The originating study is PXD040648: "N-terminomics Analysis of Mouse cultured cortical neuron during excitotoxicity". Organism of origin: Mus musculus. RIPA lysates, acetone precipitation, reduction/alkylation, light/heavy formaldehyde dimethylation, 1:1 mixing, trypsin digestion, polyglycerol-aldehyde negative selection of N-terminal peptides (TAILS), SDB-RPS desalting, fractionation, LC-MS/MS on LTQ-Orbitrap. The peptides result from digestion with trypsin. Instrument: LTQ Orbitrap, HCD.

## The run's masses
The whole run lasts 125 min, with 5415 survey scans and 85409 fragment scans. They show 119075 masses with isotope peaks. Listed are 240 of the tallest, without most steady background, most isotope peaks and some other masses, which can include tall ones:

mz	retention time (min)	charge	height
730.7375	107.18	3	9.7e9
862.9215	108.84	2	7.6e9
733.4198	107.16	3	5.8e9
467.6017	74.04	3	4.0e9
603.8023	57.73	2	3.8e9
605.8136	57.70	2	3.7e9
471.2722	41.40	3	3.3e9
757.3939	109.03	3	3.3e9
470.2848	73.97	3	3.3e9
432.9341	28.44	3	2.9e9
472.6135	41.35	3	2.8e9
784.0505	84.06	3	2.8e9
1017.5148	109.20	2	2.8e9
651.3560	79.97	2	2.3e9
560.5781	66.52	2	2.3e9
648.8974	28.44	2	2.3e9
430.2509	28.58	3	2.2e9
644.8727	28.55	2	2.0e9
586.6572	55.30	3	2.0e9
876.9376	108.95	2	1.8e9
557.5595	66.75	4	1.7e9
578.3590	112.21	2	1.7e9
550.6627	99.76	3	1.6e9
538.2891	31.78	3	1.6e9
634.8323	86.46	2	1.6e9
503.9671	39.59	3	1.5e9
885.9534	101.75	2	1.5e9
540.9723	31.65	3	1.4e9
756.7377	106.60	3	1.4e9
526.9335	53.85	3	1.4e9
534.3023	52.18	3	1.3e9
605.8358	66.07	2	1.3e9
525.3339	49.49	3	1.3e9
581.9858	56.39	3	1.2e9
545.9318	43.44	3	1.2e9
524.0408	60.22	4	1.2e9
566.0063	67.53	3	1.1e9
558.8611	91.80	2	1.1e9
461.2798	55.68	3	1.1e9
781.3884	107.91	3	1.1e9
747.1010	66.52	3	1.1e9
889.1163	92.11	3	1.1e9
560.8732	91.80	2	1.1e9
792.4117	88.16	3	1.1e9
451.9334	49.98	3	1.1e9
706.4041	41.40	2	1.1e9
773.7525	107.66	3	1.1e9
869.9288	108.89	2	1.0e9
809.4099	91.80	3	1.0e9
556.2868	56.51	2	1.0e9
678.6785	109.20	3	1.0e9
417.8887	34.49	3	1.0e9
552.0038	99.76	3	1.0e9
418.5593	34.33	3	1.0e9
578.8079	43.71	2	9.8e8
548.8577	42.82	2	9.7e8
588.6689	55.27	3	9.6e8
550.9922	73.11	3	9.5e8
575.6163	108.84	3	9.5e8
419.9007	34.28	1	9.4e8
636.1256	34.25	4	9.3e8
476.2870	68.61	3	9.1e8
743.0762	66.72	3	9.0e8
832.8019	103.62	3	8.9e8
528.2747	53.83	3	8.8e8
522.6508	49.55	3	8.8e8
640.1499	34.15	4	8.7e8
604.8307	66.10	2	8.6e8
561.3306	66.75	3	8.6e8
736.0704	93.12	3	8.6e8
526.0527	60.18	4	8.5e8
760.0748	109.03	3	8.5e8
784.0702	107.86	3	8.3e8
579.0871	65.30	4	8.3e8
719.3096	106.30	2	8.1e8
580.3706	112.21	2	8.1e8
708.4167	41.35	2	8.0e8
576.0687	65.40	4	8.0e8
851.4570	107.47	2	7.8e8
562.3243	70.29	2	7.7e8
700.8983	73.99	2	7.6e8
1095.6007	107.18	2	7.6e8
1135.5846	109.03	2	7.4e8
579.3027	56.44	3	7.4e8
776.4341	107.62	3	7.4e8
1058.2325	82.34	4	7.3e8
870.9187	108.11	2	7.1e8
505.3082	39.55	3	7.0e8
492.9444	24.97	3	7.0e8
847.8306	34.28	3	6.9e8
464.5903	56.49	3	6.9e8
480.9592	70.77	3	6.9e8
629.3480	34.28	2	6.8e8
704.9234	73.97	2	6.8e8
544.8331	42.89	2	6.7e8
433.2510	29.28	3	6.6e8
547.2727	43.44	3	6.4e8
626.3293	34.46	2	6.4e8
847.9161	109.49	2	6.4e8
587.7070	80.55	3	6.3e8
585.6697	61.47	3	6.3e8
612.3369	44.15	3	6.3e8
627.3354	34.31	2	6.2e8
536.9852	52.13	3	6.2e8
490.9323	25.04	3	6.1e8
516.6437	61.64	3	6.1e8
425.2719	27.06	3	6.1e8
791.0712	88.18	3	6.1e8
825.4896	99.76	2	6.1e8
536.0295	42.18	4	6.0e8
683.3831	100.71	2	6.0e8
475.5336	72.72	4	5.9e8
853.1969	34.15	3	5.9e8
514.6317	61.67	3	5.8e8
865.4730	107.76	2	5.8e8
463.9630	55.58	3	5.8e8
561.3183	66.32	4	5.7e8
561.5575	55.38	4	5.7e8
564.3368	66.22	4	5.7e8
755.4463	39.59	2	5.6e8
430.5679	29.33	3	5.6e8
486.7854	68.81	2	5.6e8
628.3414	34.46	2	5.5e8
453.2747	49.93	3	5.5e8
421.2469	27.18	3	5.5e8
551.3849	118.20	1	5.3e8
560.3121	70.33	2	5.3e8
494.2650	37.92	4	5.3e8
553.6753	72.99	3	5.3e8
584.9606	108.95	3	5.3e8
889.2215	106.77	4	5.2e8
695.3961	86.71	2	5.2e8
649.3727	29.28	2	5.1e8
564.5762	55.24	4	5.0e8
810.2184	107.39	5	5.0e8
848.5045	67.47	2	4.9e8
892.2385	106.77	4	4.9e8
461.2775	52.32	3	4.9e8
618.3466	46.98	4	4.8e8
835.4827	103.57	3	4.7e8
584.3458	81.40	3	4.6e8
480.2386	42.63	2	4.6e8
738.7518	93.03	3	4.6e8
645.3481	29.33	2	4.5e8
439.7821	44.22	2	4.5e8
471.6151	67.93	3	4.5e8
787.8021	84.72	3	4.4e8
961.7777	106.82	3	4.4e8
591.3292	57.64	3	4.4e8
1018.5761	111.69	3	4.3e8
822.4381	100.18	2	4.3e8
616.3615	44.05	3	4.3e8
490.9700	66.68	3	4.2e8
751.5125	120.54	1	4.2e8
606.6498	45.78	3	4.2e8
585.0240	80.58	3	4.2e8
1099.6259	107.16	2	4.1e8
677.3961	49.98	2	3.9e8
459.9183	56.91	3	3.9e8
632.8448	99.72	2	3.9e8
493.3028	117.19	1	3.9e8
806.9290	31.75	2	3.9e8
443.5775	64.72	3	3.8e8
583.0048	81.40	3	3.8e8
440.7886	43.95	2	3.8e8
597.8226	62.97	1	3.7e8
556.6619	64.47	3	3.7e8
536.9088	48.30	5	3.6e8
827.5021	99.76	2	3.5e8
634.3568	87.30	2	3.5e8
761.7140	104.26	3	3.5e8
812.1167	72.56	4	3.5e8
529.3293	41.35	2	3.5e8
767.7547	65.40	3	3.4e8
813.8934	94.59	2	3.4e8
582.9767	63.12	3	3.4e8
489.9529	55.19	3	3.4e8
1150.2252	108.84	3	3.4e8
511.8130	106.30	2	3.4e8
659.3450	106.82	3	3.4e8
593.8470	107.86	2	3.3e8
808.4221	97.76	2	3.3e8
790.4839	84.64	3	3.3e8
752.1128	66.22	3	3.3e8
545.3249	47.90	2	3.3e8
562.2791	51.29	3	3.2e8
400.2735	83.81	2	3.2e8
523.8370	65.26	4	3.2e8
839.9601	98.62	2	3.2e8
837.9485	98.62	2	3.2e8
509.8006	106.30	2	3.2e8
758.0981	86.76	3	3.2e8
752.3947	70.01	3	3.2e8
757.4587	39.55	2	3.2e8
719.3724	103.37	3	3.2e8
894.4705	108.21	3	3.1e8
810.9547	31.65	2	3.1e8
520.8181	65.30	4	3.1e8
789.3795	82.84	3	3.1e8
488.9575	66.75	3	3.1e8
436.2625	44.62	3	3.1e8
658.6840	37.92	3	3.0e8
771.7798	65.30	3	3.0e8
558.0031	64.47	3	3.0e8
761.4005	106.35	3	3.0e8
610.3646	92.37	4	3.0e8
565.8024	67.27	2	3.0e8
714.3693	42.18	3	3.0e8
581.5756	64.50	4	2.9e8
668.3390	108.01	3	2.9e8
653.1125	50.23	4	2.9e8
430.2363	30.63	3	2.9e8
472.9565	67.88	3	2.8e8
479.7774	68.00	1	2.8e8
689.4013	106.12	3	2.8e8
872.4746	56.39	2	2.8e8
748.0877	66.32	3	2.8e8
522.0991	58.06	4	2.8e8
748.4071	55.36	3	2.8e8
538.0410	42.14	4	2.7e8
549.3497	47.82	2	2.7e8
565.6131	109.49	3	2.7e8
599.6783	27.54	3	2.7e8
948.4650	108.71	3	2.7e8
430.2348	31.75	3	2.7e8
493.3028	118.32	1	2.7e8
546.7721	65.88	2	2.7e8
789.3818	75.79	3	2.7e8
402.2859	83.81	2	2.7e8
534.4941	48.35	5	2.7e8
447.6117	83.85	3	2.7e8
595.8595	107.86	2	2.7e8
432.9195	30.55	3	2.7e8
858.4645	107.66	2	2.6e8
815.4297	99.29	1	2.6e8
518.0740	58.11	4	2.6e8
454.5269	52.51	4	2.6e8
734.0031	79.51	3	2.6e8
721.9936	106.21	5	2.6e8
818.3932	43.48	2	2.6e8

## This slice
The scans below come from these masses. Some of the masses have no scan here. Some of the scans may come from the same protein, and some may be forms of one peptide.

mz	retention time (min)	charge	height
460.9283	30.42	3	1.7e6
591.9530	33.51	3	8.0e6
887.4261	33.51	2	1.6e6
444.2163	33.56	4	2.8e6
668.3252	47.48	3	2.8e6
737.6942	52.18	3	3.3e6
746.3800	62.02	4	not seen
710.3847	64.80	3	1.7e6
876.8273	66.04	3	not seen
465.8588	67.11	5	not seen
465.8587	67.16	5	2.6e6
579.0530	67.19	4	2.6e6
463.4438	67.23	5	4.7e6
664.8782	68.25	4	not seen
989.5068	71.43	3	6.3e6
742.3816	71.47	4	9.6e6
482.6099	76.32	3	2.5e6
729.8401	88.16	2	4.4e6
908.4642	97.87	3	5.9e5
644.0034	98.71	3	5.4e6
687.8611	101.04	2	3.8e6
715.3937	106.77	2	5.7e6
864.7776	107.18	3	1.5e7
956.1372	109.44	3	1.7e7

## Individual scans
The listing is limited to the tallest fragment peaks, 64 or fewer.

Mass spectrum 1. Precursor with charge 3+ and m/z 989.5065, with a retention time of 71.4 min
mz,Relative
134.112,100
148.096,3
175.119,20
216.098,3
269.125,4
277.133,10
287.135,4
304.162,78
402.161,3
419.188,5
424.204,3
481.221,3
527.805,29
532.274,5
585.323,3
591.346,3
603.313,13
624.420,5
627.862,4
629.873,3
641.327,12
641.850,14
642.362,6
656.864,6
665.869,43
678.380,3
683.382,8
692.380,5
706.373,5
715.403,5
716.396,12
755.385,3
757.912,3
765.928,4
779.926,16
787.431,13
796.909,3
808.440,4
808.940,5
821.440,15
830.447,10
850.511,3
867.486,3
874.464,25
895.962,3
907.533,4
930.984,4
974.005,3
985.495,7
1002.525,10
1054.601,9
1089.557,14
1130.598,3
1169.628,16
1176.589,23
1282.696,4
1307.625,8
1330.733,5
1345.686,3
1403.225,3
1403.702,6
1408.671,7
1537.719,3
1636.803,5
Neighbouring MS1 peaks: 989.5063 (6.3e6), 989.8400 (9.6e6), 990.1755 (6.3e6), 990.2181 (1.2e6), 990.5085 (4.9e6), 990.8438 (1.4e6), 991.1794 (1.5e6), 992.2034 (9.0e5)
Interpreted peaks: 175.119 is y1, 304.162 is y2, 419.188 is y3, 532.274 is y4, 603.313 is y5, 716.396 is y6, 787.431 is y7, 874.464 is y8, 1002.525 is y9, 1089.557 is y10, 1176.589 is y11, 1307.625 is y12, 1408.671 is y13, 1537.719 is y14, 1636.803 is y15, 1130.598 is y20^2+, 1345.686 is y24^2+, 1403.225 is y25^2+, 277.133 is b2, 424.204 is b3, 481.221 is b4, 1330.733 is b11, 665.869 is b11^2+, 715.403 is b12^2+, 779.926 is b13^2+, 830.447 is b14^2+, 895.962 is b15^2+, 287.135 is y2-NH3, 402.161 is y3-NH3, 985.495 is y9-NH3, 656.864 is b11-H2O^2+, 821.440 is b14-H2O^2+, 974.005 is b17-H2O^2+, 134.112 is a1, 216.098 is internal SQ
Proposed sequence: [+32.0564]-EDFGPEK[+32.0564]K[+32.0564]TSDVETMSSQSALALDER
Confidence: 0.90
Lower-ranked matches: none close
From: Microtubule-associated protein 1B (Map1b, P14873)

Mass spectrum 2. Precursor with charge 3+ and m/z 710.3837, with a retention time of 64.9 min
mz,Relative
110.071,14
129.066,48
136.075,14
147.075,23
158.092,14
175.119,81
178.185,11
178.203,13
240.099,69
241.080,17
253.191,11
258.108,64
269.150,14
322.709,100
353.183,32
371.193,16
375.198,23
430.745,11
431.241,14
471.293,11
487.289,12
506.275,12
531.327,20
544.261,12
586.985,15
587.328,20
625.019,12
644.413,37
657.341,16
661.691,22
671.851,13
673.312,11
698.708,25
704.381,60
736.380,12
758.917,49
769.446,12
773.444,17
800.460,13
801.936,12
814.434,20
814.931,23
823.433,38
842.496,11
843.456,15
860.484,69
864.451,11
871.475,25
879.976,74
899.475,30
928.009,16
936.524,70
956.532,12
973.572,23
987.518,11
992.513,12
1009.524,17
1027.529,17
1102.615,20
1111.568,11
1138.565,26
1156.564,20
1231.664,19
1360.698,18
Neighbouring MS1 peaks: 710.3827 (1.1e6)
Interpreted peaks: 175.119 is y1, 375.198 is y3, 531.327 is y4, 644.413 is y5, 322.709 is y5^2+, 773.444 is y6, 860.484 is y7, 430.745 is y7^2+, 973.572 is y8, 487.289 is y8^2+, 1102.615 is y9, 1231.664 is y10, 1360.698 is y11, 758.917 is y12^2+, 823.433 is y13^2+, 879.976 is y14^2+, 586.985 is y14^3+, 936.524 is y15^2+, 258.108 is b2, 371.193 is b3, 769.446 is b6, 1027.529 is b8, 1156.564 is b9, 158.092 is y1-NH3, 843.456 is y7-NH3, 956.532 is y8-NH3, 671.851 is y11-H2O^2+, 814.434 is y13-H2O^2+, 814.931 is y13-NH3^2+, 871.475 is y14-NH3^2+, 928.009 is y15-NH3^2+, 240.099 is b2-H2O, 241.080 is b2-NH3, 353.183 is b3-H2O, 1009.524 is b8-H2O, 1138.565 is b9-H2O, 704.381 is p-H2O^3+, 544.261 is internal EK[+28.0313]EE
Proposed sequence: EQLLEK[+28.0313]EEEISELK[+28.0313]AER
Confidence: 0.90
Lower-ranked matches: none close
From: Liprin-alpha-2 (Ppfia2, Q8BSS9)

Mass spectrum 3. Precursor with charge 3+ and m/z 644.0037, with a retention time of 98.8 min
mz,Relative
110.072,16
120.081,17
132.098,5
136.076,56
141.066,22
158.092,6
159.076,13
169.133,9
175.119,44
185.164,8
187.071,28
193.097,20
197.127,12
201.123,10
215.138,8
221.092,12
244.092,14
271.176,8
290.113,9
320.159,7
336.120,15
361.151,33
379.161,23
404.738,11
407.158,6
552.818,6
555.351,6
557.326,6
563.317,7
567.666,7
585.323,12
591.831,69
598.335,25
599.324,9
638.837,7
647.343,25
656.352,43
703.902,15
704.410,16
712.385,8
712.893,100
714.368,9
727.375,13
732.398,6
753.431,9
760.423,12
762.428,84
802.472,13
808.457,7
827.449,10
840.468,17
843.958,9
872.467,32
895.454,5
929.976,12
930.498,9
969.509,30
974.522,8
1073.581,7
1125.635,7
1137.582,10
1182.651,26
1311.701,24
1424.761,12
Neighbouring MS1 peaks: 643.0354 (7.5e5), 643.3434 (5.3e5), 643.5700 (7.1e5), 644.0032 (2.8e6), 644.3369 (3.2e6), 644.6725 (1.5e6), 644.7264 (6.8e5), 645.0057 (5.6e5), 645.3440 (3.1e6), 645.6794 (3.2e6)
Interpreted peaks: 175.119 is y1, 598.335 is y4, 727.375 is y5, 840.468 is y6, 969.509 is y7, 1125.635 is y8, 563.317 is y8^2+, 1182.651 is y9, 591.831 is y9^2+, 1311.701 is y10, 656.352 is y10^2+, 1424.761 is y11, 712.893 is y11^2+, 762.428 is y12^2+, 843.958 is y13^2+, 872.467 is y14^2+, 929.976 is y15^2+, 187.071 is b2, 244.092 is b3, 407.158 is b4, 158.092 is y1-NH3, 271.176 is y2-NH3, 647.343 is y10-H2O^2+, 753.431 is y12-H2O^2+, 159.076 is a2, 379.161 is a4, 193.097 is internal GY-CO, 221.092 is internal GY, 320.159 is internal GYV, 336.120 is internal DGY, 120.081 is F immonium, 136.076 is Y immonium
Proposed sequence: ADGYVLEGK[+28.0313]ELEFYLR
Confidence: 0.90
Lower-ranked matches: none close
From: Small ribosomal subunit protein eS8 (Rps8, P62242)

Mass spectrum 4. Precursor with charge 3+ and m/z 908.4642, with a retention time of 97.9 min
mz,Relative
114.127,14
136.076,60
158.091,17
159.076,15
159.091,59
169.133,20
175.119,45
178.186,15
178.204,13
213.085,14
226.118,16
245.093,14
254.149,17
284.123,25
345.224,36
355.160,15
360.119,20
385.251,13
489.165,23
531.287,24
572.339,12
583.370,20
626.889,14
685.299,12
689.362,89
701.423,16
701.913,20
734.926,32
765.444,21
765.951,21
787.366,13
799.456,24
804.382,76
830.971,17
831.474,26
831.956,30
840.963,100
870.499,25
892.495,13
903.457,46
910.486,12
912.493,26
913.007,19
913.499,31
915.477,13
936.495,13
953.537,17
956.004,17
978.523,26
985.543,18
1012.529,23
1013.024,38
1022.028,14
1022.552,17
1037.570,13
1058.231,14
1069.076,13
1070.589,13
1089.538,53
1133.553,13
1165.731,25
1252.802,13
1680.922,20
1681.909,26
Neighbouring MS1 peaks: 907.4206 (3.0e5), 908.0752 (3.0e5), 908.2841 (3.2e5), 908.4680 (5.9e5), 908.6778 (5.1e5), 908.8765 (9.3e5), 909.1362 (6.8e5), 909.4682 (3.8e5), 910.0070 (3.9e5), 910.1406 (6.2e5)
Interpreted peaks: 175.119 is y1, 1165.731 is y10, 583.370 is y10^2+, 626.889 is y11^2+, 734.926 is y13^2+, 1680.922 is y15, 840.963 is y15^2+, 159.076 is b2, 158.091 is y1-NH3, 831.956 is y15-H2O^2+, 254.149 is b3-H2O, 489.165 is internal PM[+15.9949]DE
Proposed sequence: ASLSPM[+15.9949]DEPVPDSESPVE[+14.0157]K[+14.0157]VLSPLR
Confidence: 0.35
Lower-ranked matches: none close
From: Microtubule-associated protein 1B (Map1b, P14873), if the peptide is right

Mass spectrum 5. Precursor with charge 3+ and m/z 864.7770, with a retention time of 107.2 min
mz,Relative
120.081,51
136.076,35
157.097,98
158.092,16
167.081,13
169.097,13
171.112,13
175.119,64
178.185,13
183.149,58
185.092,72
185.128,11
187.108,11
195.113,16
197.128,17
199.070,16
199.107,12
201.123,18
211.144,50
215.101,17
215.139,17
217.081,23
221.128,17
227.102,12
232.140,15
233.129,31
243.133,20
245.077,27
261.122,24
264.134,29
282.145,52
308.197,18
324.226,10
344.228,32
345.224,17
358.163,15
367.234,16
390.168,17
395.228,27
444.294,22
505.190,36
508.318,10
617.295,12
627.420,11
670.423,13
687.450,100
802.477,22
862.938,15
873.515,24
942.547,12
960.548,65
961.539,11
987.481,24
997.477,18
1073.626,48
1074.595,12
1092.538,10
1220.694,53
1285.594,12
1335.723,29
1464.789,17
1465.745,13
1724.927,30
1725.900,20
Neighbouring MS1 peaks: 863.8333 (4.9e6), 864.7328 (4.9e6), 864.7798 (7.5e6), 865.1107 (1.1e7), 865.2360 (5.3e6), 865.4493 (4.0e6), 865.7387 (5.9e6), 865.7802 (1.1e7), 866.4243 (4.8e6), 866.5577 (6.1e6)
Interpreted peaks: 175.119 is y1, 232.140 is y2, 345.224 is y3, 444.294 is y4, 687.450 is y6, 344.228 is y6^2+, 802.477 is y7, 873.515 is y8, 960.548 is y9, 1073.626 is y10, 1220.694 is y11, 1335.723 is y12, 862.938 is y15^2+, 185.092 is b2, 282.145 is b3, 395.228 is b4, 508.318 is b5, 158.092 is y1-NH3, 670.423 is y6-NH3, 942.547 is y9-H2O, 167.081 is b2-H2O, 264.134 is b3-H2O, 157.097 is a2, 367.234 is a4, 171.112 is internal LG, 183.149 is internal PL-CO, 195.113 is internal PP, 199.070 is internal SE-H2O, 201.123 is internal LS, 211.144 is internal PL, 217.081 is internal SE, 233.129 is internal PY-CO, 245.077 is internal ED, 261.122 is internal PY, 308.197 is internal PPL, 324.226 is internal PLL, 390.168 is internal PYE, 505.190 is internal PYED, 120.081 is F immonium, 136.076 is Y immonium
Proposed sequence: SPPLLGSESPYEDFLSADSK[+28.0313]VLGR
Confidence: 0.90
Lower-ranked matches: none close
From: Microtubule-associated protein 1B (Map1b, P14873)

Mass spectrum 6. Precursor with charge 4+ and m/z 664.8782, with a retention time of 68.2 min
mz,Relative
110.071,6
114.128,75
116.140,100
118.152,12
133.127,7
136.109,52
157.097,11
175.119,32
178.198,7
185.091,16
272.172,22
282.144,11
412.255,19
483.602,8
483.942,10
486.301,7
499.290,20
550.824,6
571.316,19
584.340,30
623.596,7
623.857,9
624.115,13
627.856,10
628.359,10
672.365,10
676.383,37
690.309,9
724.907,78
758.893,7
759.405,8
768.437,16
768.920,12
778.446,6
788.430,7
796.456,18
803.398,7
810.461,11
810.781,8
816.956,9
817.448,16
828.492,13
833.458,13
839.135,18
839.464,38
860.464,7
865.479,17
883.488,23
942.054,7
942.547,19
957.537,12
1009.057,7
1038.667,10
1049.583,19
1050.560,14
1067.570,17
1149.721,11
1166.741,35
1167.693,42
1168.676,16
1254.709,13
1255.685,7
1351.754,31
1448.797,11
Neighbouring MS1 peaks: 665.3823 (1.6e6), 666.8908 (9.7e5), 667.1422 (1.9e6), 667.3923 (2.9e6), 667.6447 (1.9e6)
Interpreted peaks: 175.119 is y1, 571.316 is y5, 672.365 is y6, 828.492 is y7, 957.537 is y8, 1167.693 is y10, 584.340 is y10^2+, 1254.709 is y11, 627.856 is y11^2+, 1351.754 is y12, 676.383 is y12^2+, 1448.797 is y13, 724.907 is y13^2+, 483.602 is y13^3+, 768.437 is y14^2+, 816.956 is y15^2+, 860.464 is y16^2+, 1009.057 is y19^2+, 839.135 is y24^3+, 759.405 is y14-H2O^2+, 1168.676 is b23-NH3^2+, 114.128 is a1, 157.097 is internal SP-CO, 185.091 is internal SP, 282.144 is internal PSP, 412.255 is internal SPAK[+28.0313], 628.359 is y11^2+ iso1, 839.464 is y24^3+ iso1
Proposed sequence: [+28.0313]-LSPAK[+28.0313]SPSLSPSPPSPIEK[+28.0313]TPLGER
Confidence: 0.90
Lower-ranked matches: none close
From: Microtubule-associated protein 1B (Map1b, P14873)

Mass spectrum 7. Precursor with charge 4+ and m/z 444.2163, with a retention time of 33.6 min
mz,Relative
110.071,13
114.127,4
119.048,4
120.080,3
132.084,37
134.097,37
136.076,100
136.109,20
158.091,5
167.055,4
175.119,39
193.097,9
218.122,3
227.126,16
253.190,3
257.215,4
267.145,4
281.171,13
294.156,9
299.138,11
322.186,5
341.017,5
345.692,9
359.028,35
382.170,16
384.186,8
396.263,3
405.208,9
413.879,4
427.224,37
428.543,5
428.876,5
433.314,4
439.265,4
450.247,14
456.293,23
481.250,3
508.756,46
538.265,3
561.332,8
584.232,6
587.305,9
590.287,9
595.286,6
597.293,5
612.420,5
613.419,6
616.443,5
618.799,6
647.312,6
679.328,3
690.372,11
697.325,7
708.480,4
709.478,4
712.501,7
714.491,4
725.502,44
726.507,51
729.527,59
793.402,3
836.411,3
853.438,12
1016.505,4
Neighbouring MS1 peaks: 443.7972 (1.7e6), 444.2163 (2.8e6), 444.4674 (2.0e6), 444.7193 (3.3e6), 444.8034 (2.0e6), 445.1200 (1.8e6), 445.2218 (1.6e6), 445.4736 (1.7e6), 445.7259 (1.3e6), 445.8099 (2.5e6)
Interpreted peaks: 175.119 is y1, 405.208 is y3, 561.332 is y4, 281.171 is y4^2+, 690.372 is y5, 345.692 is y5^2+, 853.438 is y6, 427.224 is y6^2+, 1016.505 is y7, 508.756 is y7^2+, 590.287 is y8^2+, 618.799 is y9^2+, 647.312 is y10^2+, 267.145 is b2, 382.170 is b3, 538.265 is b5, 595.286 is b6, 158.091 is y1-NH3, 836.411 is y6-NH3, 110.071 is H immonium, 136.076 is Y immonium
Proposed sequence: [+28.0313]-THDVGGYYYEK[+28.0313]TER
Confidence: 0.90
Lower-ranked matches: none close
From: Microtubule-associated protein 1B (Map1b, P14873)

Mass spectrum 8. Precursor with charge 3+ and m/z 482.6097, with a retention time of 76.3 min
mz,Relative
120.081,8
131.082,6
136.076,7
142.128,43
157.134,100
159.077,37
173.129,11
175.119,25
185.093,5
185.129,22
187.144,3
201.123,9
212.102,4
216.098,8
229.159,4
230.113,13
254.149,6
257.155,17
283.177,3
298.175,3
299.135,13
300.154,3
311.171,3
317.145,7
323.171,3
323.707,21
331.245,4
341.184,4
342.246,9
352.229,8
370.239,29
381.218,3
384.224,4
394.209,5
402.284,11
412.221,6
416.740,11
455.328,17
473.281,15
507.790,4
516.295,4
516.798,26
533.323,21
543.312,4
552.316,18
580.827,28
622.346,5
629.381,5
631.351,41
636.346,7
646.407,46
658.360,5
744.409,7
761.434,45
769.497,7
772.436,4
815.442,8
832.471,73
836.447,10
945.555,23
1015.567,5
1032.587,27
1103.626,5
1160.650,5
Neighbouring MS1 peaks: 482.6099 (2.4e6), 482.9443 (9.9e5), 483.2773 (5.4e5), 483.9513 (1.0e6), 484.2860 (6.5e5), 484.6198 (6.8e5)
Interpreted peaks: 175.119 is y1, 331.245 is y2, 402.284 is y3, 533.323 is y4, 646.407 is y5, 323.707 is y5^2+, 761.434 is y6, 381.218 is y6^2+, 832.471 is y7, 416.740 is y7^2+, 945.555 is y8, 473.281 is y8^2+, 1032.587 is y9, 516.798 is y9^2+, 1103.626 is y10, 552.316 is y10^2+, 1160.650 is y11, 580.827 is y11^2+, 631.351 is y12^2+, 185.129 is b2, 516.295 is y4-NH3, 629.381 is y5-NH3, 744.409 is y6-NH3, 815.442 is y7-NH3, 1015.567 is y9-NH3, 507.790 is y9-H2O^2+, 543.312 is y10-H2O^2+, 622.346 is y12-H2O^2+, 157.134 is a2, 131.082 is internal TG-CO, 159.077 is internal TG, 173.129 is internal SL-CO, 201.123 is internal SL, 212.102 is internal TGA-H2O, 216.098 is internal GAS, 230.113 is internal TGA, 300.154 is internal LAD, 317.145 is internal TGAS
Proposed sequence: AITGASLADIMAK[+28.0313]R
Confidence: 0.90
Lower-ranked matches: none close
From: Large ribosomal subunit protein eL24 (Rpl24, Q8BP67)

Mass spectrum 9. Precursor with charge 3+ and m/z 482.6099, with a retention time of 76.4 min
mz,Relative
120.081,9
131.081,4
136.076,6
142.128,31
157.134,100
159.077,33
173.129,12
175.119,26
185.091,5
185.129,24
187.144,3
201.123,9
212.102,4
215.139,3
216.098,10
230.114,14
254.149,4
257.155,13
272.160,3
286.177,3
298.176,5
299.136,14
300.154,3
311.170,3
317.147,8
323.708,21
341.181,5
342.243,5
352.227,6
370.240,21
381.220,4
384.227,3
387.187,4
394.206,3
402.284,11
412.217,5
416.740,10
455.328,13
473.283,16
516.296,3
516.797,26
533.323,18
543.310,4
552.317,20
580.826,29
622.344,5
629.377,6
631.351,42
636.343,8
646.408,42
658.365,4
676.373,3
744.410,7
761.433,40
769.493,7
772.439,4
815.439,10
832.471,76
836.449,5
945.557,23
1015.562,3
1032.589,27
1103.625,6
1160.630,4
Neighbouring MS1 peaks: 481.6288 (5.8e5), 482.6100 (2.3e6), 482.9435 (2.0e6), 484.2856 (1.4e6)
The same precursor as scan 8 and at about the same time. Shared peaks include that scan's y8, y8^2+, y9, y9^2+, y10, y10^2+, y11^2+ and y12^2+.
Interpreted peaks: 175.119 is y1, 402.284 is y3, 533.323 is y4, 646.408 is y5, 323.708 is y5^2+, 761.433 is y6, 381.220 is y6^2+, 832.471 is y7, 416.740 is y7^2+, 945.557 is y8, 473.283 is y8^2+, 1032.589 is y9, 516.797 is y9^2+, 1103.625 is y10, 552.317 is y10^2+, 580.826 is y11^2+, 631.351 is y12^2+, 185.129 is b2, 286.177 is b3, 516.296 is y4-NH3, 629.377 is y5-NH3, 744.410 is y6-NH3, 815.439 is y7-NH3, 1015.562 is y9-NH3, 543.310 is y10-H2O^2+, 622.344 is y12-H2O^2+, 157.134 is a2, 131.081 is internal TG-CO, 159.077 is internal TG, 173.129 is internal SL-CO, 187.144 is internal IT-CO, 201.123 is internal SL, 212.102 is internal TGA-H2O, 215.139 is internal IT, 216.098 is internal GAS, 230.114 is internal TGA, 254.149 is internal ITG-H2O, 272.160 is internal ITG, 300.154 is internal LAD, 317.147 is internal TGAS, 387.187 is internal SLAD
Proposed sequence: AITGASLADIMAK[+28.0313]R
Confidence: 0.85
Lower-ranked matches: none close
From: Large ribosomal subunit protein eL24 (Rpl24, Q8BP67)

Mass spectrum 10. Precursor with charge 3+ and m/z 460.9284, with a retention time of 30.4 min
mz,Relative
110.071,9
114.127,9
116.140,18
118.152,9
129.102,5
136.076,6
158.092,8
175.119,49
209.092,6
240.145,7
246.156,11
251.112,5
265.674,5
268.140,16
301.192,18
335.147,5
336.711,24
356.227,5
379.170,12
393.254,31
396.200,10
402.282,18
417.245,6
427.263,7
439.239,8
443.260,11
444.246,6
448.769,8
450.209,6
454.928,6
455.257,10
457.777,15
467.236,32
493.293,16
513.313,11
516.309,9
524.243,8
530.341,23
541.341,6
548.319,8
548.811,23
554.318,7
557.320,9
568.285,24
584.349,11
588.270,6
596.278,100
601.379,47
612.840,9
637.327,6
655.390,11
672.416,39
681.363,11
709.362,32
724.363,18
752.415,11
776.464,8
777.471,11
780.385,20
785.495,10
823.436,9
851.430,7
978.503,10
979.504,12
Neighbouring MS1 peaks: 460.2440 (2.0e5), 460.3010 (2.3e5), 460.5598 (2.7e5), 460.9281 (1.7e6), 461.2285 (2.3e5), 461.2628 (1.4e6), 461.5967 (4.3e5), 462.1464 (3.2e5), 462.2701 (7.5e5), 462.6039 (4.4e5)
Interpreted peaks: 175.119 is y1, 402.282 is y3, 672.416 is y5, 336.711 is y5^2+, 785.495 is y6, 393.254 is y6^2+, 596.278 is b6, 709.362 is b7, 979.504 is b9, 158.092 is y1-NH3, 655.390 is y5-NH3, 454.928 is p-H2O^3+, 455.257 is p-NH3^3+
Proposed sequence: [-17.0265]-QVAAQDIRNKVR
Confidence: 0.65
Lower-ranked matches: none close
From: Enhancer of filamentation 1 (Nedd9, O35177), if the peptide is right

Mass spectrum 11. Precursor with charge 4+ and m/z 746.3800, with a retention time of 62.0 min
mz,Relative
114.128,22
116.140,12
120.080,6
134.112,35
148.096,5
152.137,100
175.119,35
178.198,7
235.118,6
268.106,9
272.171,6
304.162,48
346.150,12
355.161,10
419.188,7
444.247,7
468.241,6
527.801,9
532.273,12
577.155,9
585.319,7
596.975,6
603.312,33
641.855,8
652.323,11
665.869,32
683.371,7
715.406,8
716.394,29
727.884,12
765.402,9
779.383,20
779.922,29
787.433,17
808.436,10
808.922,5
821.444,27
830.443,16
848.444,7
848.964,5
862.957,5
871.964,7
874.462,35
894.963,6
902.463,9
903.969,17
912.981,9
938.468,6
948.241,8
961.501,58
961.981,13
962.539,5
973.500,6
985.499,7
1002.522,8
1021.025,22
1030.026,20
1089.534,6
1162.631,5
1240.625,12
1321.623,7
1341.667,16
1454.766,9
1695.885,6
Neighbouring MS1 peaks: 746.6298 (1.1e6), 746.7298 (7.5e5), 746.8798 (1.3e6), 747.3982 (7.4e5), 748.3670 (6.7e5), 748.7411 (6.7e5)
Compared with scan 1, this peptide measures about 15.99 Da heavier. Shared peaks include that scan's y2, y3, y4, y5, y6, y7, y8 and y9. Shifted by that mass, divided by the ion's charge: scan 1's b15^2+ to 903.969.
Interpreted peaks: 175.119 is y1, 304.162 is y2, 419.188 is y3, 532.273 is y4, 603.312 is y5, 716.394 is y6, 787.433 is y7, 874.462 is y8, 1002.522 is y9, 665.869 is b11^2+, 444.247 is b11^3+, 715.406 is b12^2+, 779.922 is b13^2+, 830.443 is b14^2+, 903.969 is b15^2+, 985.499 is y9-NH3, 821.444 is b14-H2O^2+, 894.963 is b15-H2O^2+, 938.468 is b16-H2O^2+, 134.112 is a1, 120.080 is F immonium
Proposed sequence: [+32.0564]-EDFGPEK[+32.0564]K[+32.0564]TSDVETM[+15.9949]SSQSALALDER
Confidence: 0.90
Lower-ranked matches: none close
From: Microtubule-associated protein 1B (Map1b, P14873)

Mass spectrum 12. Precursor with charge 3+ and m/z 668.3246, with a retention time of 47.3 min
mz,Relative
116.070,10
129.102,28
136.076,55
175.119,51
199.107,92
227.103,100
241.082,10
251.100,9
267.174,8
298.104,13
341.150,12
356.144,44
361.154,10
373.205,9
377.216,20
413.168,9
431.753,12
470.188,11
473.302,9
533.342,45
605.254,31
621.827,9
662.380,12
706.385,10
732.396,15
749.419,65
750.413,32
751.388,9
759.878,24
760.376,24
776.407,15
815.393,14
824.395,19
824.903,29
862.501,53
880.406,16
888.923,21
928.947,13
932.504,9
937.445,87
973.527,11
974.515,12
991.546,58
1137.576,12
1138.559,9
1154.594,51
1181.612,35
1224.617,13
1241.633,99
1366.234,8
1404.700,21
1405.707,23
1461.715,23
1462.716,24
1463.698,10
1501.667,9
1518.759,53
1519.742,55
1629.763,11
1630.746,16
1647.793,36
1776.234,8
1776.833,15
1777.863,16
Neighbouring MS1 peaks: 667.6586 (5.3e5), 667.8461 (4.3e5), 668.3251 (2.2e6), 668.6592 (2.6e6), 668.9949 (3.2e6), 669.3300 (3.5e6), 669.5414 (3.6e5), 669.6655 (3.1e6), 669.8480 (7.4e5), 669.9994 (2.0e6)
Interpreted peaks: 175.119 is y1, 377.216 is y3, 533.342 is y4, 267.174 is y4^2+, 662.380 is y5, 749.419 is y6, 862.501 is y7, 431.753 is y7^2+, 991.546 is y8, 1154.594 is y9, 1241.633 is y10, 1404.700 is y11, 1461.715 is y12, 1518.759 is y13, 759.878 is y13^2+, 1647.793 is y14, 824.395 is y14^2+, 1776.833 is y15, 888.923 is y15^2+, 937.445 is y16^2+, 732.396 is y6-NH3, 973.527 is y8-H2O, 974.515 is y8-NH3, 1137.576 is y9-NH3, 1224.617 is y10-NH3, 1629.763 is y14-H2O, 1630.746 is y14-NH3, 815.393 is y14-H2O^2+, 880.406 is y15-NH3^2+, 928.947 is y16-NH3^2+, 199.107 is internal PE-CO, 227.103 is internal PE, 356.144 is internal PEE, 413.168 is internal PEEG, 470.188 is internal PEEGG, 136.076 is Y immonium, 760.376 is y13^2+ iso1, 824.903 is y14^2+ iso1, 1405.707 is y11 iso1, 1462.716 is y12 iso1
Proposed sequence: [+28.0313]-TPEEGGYSYEISEK[+28.0313]TTR
Confidence: 0.90
Lower-ranked matches: none close
From: Microtubule-associated protein 1B (Map1b, P14873)

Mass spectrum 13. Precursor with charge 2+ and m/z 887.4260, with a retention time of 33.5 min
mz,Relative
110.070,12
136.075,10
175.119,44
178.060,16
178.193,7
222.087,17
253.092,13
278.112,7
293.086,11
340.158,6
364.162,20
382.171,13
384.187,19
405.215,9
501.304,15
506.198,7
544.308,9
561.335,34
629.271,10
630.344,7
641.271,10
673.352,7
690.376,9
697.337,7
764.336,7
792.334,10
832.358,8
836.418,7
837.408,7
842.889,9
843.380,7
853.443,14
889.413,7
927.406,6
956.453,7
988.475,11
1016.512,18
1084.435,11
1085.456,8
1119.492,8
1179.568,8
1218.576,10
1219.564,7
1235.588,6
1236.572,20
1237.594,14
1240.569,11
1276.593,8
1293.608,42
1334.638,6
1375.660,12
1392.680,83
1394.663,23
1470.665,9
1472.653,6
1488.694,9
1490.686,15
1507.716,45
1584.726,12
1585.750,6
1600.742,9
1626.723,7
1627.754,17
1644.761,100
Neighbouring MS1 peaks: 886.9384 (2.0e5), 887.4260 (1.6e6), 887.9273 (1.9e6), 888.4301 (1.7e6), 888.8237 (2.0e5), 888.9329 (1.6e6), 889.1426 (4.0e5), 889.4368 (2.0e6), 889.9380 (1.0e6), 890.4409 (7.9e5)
Same neutral mass as scan 7, at another charge and at about the same time. The peaks in common include that scan's b3, y1, y3, y4, y5, y6 and y7.
Interpreted peaks: 175.119 is y1, 405.215 is y3, 561.335 is y4, 690.376 is y5, 853.443 is y6, 1016.512 is y7, 1179.568 is y8, 1236.572 is y9, 1293.608 is y10, 1392.680 is y11, 1507.716 is y12, 1644.761 is y13, 382.171 is b3, 544.308 is y4-NH3, 673.352 is y5-NH3, 836.418 is y6-NH3, 1218.576 is y9-H2O, 1219.564 is y9-NH3, 1276.593 is y10-NH3, 1375.660 is y11-NH3, 1490.686 is y12-NH3, 1627.754 is y13-NH3, 364.162 is b3-H2O, 253.092 is internal HD, 278.112 is internal GGY, 110.070 is H immonium, 136.075 is Y immonium
Proposed sequence: [+28.0313]-THDVGGYYYEK[+28.0313]TER
Confidence: 0.90
Lower-ranked matches: none close
From: Microtubule-associated protein 1B (Map1b, P14873)

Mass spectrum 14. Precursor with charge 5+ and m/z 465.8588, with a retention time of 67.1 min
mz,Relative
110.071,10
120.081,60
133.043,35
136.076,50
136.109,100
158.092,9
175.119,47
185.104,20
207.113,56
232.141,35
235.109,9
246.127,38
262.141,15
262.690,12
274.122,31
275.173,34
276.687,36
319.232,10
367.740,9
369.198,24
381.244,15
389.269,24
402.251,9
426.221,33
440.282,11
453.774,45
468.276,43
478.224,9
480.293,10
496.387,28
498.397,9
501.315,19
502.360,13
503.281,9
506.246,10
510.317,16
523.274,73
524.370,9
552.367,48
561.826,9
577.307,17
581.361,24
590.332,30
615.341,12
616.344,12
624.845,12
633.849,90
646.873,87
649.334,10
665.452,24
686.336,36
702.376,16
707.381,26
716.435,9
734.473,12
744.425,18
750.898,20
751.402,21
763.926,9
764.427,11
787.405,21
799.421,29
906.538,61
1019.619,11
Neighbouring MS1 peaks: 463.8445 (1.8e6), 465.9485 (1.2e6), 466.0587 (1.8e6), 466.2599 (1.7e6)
Interpreted peaks: 175.119 is y1, 232.141 is y2, 369.198 is y3, 185.104 is y3^2+, 426.221 is y4, 523.274 is y5, 262.141 is y5^2+, 686.336 is y6, 799.421 is y7, 480.293 is y8^2+, 561.826 is y9^2+, 590.332 is y10^2+, 633.849 is y11^2+, 707.381 is y12^2+, 750.898 is y13^2+, 552.367 is b4, 276.687 is b4^2+, 665.452 is b5, 763.926 is b12^2+, 158.092 is y1-NH3, 506.246 is y5-NH3, 624.845 is y11-H2O^2+, 136.109 is a1, 524.370 is a4, 207.113 is internal SF-CO, 235.109 is internal SF, 246.127 is internal LC[+57.0215]-CO, 274.122 is internal LC[+57.0215], 381.244 is internal GYK[+32.0564], 389.269 is internal K[+32.0564]VE, 468.276 is internal SGYK[+32.0564], 110.071 is H immonium, 120.081 is F immonium, 133.043 is C(cam) immonium, 136.076 is Y immonium, 751.402 is y13^2+ iso1, 764.427 is b12^2+ iso1
Proposed sequence: [+32.0564]-MK[+32.0564]VELC[+57.0215]SFSGYK[+32.0564]IYPGHGR
Confidence: 0.90
Lower-ranked matches: none close
From: Large ribosomal subunit protein eL24 (Rpl24, Q8BP67)

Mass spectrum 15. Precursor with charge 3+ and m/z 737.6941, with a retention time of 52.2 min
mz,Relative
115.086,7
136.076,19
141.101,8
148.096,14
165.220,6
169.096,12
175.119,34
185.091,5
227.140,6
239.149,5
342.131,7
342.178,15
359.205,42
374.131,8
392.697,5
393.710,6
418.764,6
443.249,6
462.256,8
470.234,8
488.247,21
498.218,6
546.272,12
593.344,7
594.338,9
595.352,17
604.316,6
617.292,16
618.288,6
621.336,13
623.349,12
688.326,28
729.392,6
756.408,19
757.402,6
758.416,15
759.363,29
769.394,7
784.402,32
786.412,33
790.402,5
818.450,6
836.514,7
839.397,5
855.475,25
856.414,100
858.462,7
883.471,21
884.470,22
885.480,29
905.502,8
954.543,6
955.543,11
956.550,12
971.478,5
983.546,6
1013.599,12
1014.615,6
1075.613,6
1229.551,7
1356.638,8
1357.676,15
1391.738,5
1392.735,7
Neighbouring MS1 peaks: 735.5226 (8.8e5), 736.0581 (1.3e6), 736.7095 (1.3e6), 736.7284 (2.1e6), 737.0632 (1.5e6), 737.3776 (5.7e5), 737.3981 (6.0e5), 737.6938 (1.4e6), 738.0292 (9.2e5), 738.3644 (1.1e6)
Interpreted peaks: 175.119 is y1, 359.205 is y3, 488.247 is y4, 617.292 is y5, 688.326 is y6, 759.363 is y7, 856.414 is y8, 1229.551 is y12, 621.336 is b5, 784.402 is b6, 392.697 is b6^2+, 883.471 is b7, 342.178 is y3-NH3, 470.234 is y4-H2O, 839.397 is y8-NH3, 604.316 is b5-NH3, 593.344 is a5, 756.408 is a6, 855.475 is a7, 141.101 is internal PA-CO, 169.096 is internal PA, 185.091 is internal PS, 374.131 is internal SGND, 498.218 is internal PAAEE, 136.076 is Y immonium, 884.470 is b7 iso1
Proposed sequence: [+28.0313]-VRSSYYVVSGNDPAAEEPSR
Confidence: 0.90
Lower-ranked matches: none close
From: Microtubule-associated protein 1B (Map1b, P14873)

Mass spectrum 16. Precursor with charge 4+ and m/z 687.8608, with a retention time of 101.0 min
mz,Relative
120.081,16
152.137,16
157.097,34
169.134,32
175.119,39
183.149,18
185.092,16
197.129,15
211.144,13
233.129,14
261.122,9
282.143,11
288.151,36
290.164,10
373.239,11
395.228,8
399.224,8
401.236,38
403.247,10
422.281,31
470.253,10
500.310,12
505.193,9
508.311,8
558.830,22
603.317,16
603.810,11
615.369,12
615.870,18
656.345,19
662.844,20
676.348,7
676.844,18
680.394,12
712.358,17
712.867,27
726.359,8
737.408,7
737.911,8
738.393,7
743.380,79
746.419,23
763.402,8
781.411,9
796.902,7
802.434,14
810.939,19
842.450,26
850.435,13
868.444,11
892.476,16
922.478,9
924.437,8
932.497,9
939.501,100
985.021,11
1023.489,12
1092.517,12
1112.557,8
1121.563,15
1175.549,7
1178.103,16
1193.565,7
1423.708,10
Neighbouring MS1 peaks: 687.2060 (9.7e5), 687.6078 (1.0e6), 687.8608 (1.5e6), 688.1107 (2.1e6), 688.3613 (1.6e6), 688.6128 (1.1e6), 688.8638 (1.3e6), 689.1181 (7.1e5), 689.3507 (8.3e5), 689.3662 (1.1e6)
Relative to scan 5, the neutral mass is about 156.10 Da heavier. Shared peaks include that scan's b2, b3, b4, b5 and y1. Shifted by that mass, divided by the ion's charge: that scan's y6^2+ to 422.281 (y7^2+ here).
Interpreted peaks: 175.119 is y1, 422.281 is y7^2+, 558.830 is y10^2+, 615.369 is y11^2+, 746.419 is y13^2+, 810.939 is y14^2+, 892.476 is y15^2+, 185.092 is b2, 282.143 is b3, 395.228 is b4, 508.311 is b5, 781.411 is b8, 868.444 is b9, 680.394 is y12-NH3^2+, 737.408 is y13-H2O^2+, 737.911 is y13-NH3^2+, 802.434 is y14-NH3^2+, 932.497 is y16-NH3^2+, 1112.557 is y20-NH3^2+, 763.402 is b8-H2O, 850.435 is b9-H2O, 157.097 is a2, 505.193 is internal PYED, 120.081 is F immonium
Proposed sequence: SPPLLGSESPYEDFLSADSK[+28.0313]VLGRR
Confidence: 0.85
Lower-ranked matches: none close
From: Microtubule-associated protein 1B (Map1b, P14873)

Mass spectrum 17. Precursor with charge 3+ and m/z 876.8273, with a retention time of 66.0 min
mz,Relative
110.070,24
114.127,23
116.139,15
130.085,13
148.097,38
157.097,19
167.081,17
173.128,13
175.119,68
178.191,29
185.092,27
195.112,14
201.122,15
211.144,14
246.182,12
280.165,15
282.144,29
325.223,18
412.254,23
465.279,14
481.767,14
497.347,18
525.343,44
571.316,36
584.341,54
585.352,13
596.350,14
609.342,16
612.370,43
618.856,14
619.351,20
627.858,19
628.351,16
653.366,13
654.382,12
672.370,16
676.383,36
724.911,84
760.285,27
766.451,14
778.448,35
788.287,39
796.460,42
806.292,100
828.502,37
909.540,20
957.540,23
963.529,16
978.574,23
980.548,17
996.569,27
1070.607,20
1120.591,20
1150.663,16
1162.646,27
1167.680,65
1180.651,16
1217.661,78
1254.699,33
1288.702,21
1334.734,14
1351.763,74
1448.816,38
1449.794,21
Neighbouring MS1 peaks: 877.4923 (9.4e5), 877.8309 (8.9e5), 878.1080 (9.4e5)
Compared with scan 6, this peptide measures about 28.02 Da lighter. Recurring here: that scan's y10, y10^2+, y11, y11^2+, y12, y12^2+, y13 and y13^2+.
Interpreted peaks: 175.119 is y1, 571.316 is y5, 672.370 is y6, 828.502 is y7, 957.540 is y8, 1070.607 is y9, 1167.680 is y10, 584.341 is y10^2+, 1254.699 is y11, 627.858 is y11^2+, 1351.763 is y12, 676.383 is y12^2+, 1448.816 is y13, 724.911 is y13^2+, 201.122 is b2, 525.343 is b5, 612.370 is b6, 796.460 is b8, 909.540 is b9, 996.569 is b10, 1180.651 is b12, 1150.663 is y10-NH3, 618.856 is y11-H2O^2+, 619.351 is y11-NH3^2+, 1334.734 is y12-NH3, 280.165 is b3-H2O, 778.448 is b8-H2O, 978.574 is b10-H2O, 1162.646 is b12-H2O, 173.128 is a2, 497.347 is a5, 157.097 is internal SP-CO, 167.081 is internal SP-H2O, 185.092 is internal SP, 195.112 is internal PP, 211.144 is internal PI, 282.144 is internal PSP, 325.223 is internal PAK[+28.0313], 412.254 is internal SPAK[+28.0313]
Proposed sequence: LSPAK[+28.0313]SPSLSPSPPSPIEK[+28.0313]TPLGER
Confidence: 0.85
Lower-ranked matches: none close
From: Microtubule-associated protein 1B (Map1b, P14873)

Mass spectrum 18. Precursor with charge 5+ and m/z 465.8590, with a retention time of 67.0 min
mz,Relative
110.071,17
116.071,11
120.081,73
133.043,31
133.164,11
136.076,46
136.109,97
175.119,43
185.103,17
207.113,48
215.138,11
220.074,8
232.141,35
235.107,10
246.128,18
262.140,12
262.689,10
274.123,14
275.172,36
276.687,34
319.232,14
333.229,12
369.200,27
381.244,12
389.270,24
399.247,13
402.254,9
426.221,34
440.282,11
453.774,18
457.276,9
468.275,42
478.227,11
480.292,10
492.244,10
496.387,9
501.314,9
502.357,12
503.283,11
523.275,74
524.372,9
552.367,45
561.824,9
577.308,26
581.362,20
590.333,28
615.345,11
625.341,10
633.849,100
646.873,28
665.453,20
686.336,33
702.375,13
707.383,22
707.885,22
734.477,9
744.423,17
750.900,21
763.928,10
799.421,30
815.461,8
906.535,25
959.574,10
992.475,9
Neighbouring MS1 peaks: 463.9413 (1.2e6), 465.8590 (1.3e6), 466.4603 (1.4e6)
The same precursor as scan 14 and at about the same time. The peaks in common include that scan's y6, y7, y8^2+, y9^2+, y10^2+, y11^2+, y12^2+ and y13^2+.
Interpreted peaks: 175.119 is y1, 232.141 is y2, 369.200 is y3, 185.103 is y3^2+, 426.221 is y4, 523.275 is y5, 262.140 is y5^2+, 686.336 is y6, 799.421 is y7, 959.574 is y8, 480.292 is y8^2+, 561.824 is y9^2+, 590.333 is y10^2+, 633.849 is y11^2+, 707.383 is y12^2+, 750.900 is y13^2+, 552.367 is b4, 276.687 is b4^2+, 665.453 is b5, 333.229 is b5^2+, 763.928 is b12^2+, 625.341 is y11-NH3^2+, 136.109 is a1, 524.372 is a4, 207.113 is internal SF-CO, 235.107 is internal SF, 246.128 is internal LC[+57.0215]-CO, 274.123 is internal LC[+57.0215], 381.244 is internal GYK[+32.0564], 389.270 is internal K[+32.0564]VE, 468.275 is internal SGYK[+32.0564], 502.357 is internal K[+32.0564]VEL, 110.071 is H immonium, 120.081 is F immonium, 133.043 is C(cam) immonium, 136.076 is Y immonium, 707.885 is y12^2+ iso1
Proposed sequence: [+32.0564]-MK[+32.0564]VELC[+57.0215]SFSGYK[+32.0564]IYPGHGR
Confidence: 0.90
Lower-ranked matches: none close
From: Large ribosomal subunit protein eL24 (Rpl24, Q8BP67)

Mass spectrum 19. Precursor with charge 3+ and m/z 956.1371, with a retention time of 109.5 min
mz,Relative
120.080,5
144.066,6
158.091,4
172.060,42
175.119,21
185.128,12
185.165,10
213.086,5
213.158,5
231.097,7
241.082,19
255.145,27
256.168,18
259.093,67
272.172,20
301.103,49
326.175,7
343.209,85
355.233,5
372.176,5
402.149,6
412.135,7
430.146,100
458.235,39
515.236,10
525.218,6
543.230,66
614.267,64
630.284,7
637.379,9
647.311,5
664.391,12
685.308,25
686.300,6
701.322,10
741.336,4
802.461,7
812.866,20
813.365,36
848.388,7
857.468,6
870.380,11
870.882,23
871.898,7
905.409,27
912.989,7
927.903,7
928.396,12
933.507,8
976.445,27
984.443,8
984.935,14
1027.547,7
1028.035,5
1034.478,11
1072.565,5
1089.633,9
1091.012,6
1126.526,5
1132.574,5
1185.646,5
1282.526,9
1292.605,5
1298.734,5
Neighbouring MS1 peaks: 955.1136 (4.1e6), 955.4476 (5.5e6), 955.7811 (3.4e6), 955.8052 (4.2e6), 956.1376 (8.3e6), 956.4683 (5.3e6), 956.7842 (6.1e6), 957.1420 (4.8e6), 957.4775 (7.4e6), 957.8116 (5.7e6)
Interpreted peaks: 175.119 is y1, 272.172 is y2, 802.461 is y7, 933.507 is y8, 1089.633 is y9, 637.379 is y11^2+, 857.468 is y15^2+, 1027.547 is y18^2+, 813.365 is b7, 158.091 is y1-NH3, 255.145 is y2-NH3, 912.989 is y16-NH3^2+, 120.080 is F immonium
Proposed sequence: [+28.0313]-M[+15.9949]NGTLDHPDQPDLDAIK[+28.0313]MFVGQVPR
Confidence: 0.40
Lower-ranked matches: none close
From: CUGBP Elav-like family member 1 (Celf1, P28659), if the peptide is right

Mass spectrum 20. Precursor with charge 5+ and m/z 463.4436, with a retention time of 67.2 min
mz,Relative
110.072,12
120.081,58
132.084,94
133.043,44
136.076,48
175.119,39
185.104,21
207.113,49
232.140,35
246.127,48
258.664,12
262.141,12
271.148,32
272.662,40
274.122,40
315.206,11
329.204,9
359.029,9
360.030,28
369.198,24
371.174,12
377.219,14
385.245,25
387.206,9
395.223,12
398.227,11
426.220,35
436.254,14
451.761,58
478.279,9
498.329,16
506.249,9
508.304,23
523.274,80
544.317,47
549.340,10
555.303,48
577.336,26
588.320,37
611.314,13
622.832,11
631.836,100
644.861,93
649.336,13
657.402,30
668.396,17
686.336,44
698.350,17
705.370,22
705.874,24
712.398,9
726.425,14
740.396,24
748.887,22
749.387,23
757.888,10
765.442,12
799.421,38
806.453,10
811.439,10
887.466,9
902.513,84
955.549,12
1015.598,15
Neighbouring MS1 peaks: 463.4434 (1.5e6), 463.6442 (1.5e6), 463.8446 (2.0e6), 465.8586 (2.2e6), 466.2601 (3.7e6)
Relative to scan 14, the neutral mass is about 12.08 Da lighter. Recurring here: scan 14's y2, y3, y3^2+, y4, y5, y5^2+, y6 and y7. Moved by the same mass, divided by the ion's charge: that scan's b12^2+ to 757.888.
Interpreted peaks: 175.119 is y1, 232.140 is y2, 369.198 is y3, 185.104 is y3^2+, 426.220 is y4, 523.274 is y5, 262.141 is y5^2+, 686.336 is y6, 799.421 is y7, 955.549 is y8, 478.279 is y8^2+, 588.320 is y10^2+, 631.836 is y11^2+, 705.370 is y12^2+, 748.887 is y13^2+, 544.317 is b4, 272.662 is b4^2+, 657.402 is b5, 329.204 is b5^2+, 757.888 is b12^2+, 506.249 is y5-NH3, 622.832 is y11-H2O^2+, 132.084 is a1, 246.127 is internal LC[+57.0215]-CO, 274.122 is internal LC[+57.0215], 377.219 is internal GYK[+28.0313], 385.245 is internal K[+28.0313]VE, 498.329 is internal K[+28.0313]VEL, 110.072 is H immonium, 120.081 is F immonium, 133.043 is C(cam) immonium, 136.076 is Y immonium, 705.874 is y12^2+ iso1, 749.387 is y13^2+ iso1
Proposed sequence: [+28.0313]-MK[+28.0313]VELC[+57.0215]SFSGYK[+28.0313]IYPGHGR
Confidence: 0.90
Lower-ranked matches: none close
From: Large ribosomal subunit protein eL24 (Rpl24, Q8BP67)

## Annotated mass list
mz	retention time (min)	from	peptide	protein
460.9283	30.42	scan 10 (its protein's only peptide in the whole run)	[-17.0265]-QVAAQDIRNKVR (uncertain)	Nedd9, if the peptide is right (rests on one peptide)
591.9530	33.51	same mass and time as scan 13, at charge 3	[+28.0313]-THDVGGYYYEK[+28.0313]TER	Map1b
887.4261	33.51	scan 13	[+28.0313]-THDVGGYYYEK[+28.0313]TER	Map1b
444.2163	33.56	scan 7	[+28.0313]-THDVGGYYYEK[+28.0313]TER	Map1b
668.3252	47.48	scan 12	[+28.0313]-TPEEGGYSYEISEK[+28.0313]TTR	Map1b
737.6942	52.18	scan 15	[+28.0313]-VRSSYYVVSGNDPAAEEPSR	Map1b
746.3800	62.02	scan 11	[+32.0564]-EDFGPEK[+32.0564]K[+32.0564]TSDVETM[+15.9949]SSQSALALDER	Map1b
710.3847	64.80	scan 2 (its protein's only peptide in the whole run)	EQLLEK[+28.0313]EEEISELK[+28.0313]AER	Ppfia2 (rests on one peptide)
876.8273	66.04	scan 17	LSPAK[+28.0313]SPSLSPSPPSPIEK[+28.0313]TPLGER	Map1b
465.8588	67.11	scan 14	[+32.0564]-MK[+32.0564]VELC[+57.0215]SFSGYK[+32.0564]IYPGHGR	Rpl24
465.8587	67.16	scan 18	[+32.0564]-MK[+32.0564]VELC[+57.0215]SFSGYK[+32.0564]IYPGHGR	Rpl24
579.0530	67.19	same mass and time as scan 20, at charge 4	[+28.0313]-MK[+28.0313]VELC[+57.0215]SFSGYK[+28.0313]IYPGHGR	Rpl24
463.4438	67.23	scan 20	[+28.0313]-MK[+28.0313]VELC[+57.0215]SFSGYK[+28.0313]IYPGHGR	Rpl24
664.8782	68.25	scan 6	[+28.0313]-LSPAK[+28.0313]SPSLSPSPPSPIEK[+28.0313]TPLGER	Map1b
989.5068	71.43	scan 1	[+32.0564]-EDFGPEK[+32.0564]K[+32.0564]TSDVETMSSQSALALDER	Map1b
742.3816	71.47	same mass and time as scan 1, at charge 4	[+32.0564]-EDFGPEK[+32.0564]K[+32.0564]TSDVETMSSQSALALDER	Map1b
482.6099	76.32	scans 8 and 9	AITGASLADIMAK[+28.0313]R	Rpl24
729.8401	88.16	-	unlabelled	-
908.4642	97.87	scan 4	ASLSPM[+15.9949]DEPVPDSESPVE[+14.0157]K[+14.0157]VLSPLR (only a guess)	Map1b, if the peptide is right
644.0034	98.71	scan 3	ADGYVLEGK[+28.0313]ELEFYLR	Rps8
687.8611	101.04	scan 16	SPPLLGSESPYEDFLSADSK[+28.0313]VLGRR	Map1b
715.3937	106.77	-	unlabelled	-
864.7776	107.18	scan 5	SPPLLGSESPYEDFLSADSK[+28.0313]VLGR	Map1b
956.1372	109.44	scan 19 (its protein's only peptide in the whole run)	[+28.0313]-M[+15.9949]NGTLDHPDQPDLDAIK[+28.0313]MFVGQVPR (only a guess)	Celf1, if the peptide is right (rests on one peptide)

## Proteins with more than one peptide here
- Scans 1, 5, 6, 7, 11, 12, 13, 15, 16 and 17: 7 peptides of Microtubule-associated protein 1B (Map1b, P14873). These scans cover residues 1246-1270, 1395-1419, 1465-1490, 1894-1907, 1945-1961 and 2376-2395 of its 2464 residues. Scan 4 may belong here too.
- Scans 8, 9, 14, 18 and 20: 2 peptides of Large ribosomal subunit protein eL24 (Rpl24, Q8BP67). These scans cover residues 1-19 and 81-94 of its 157 residues.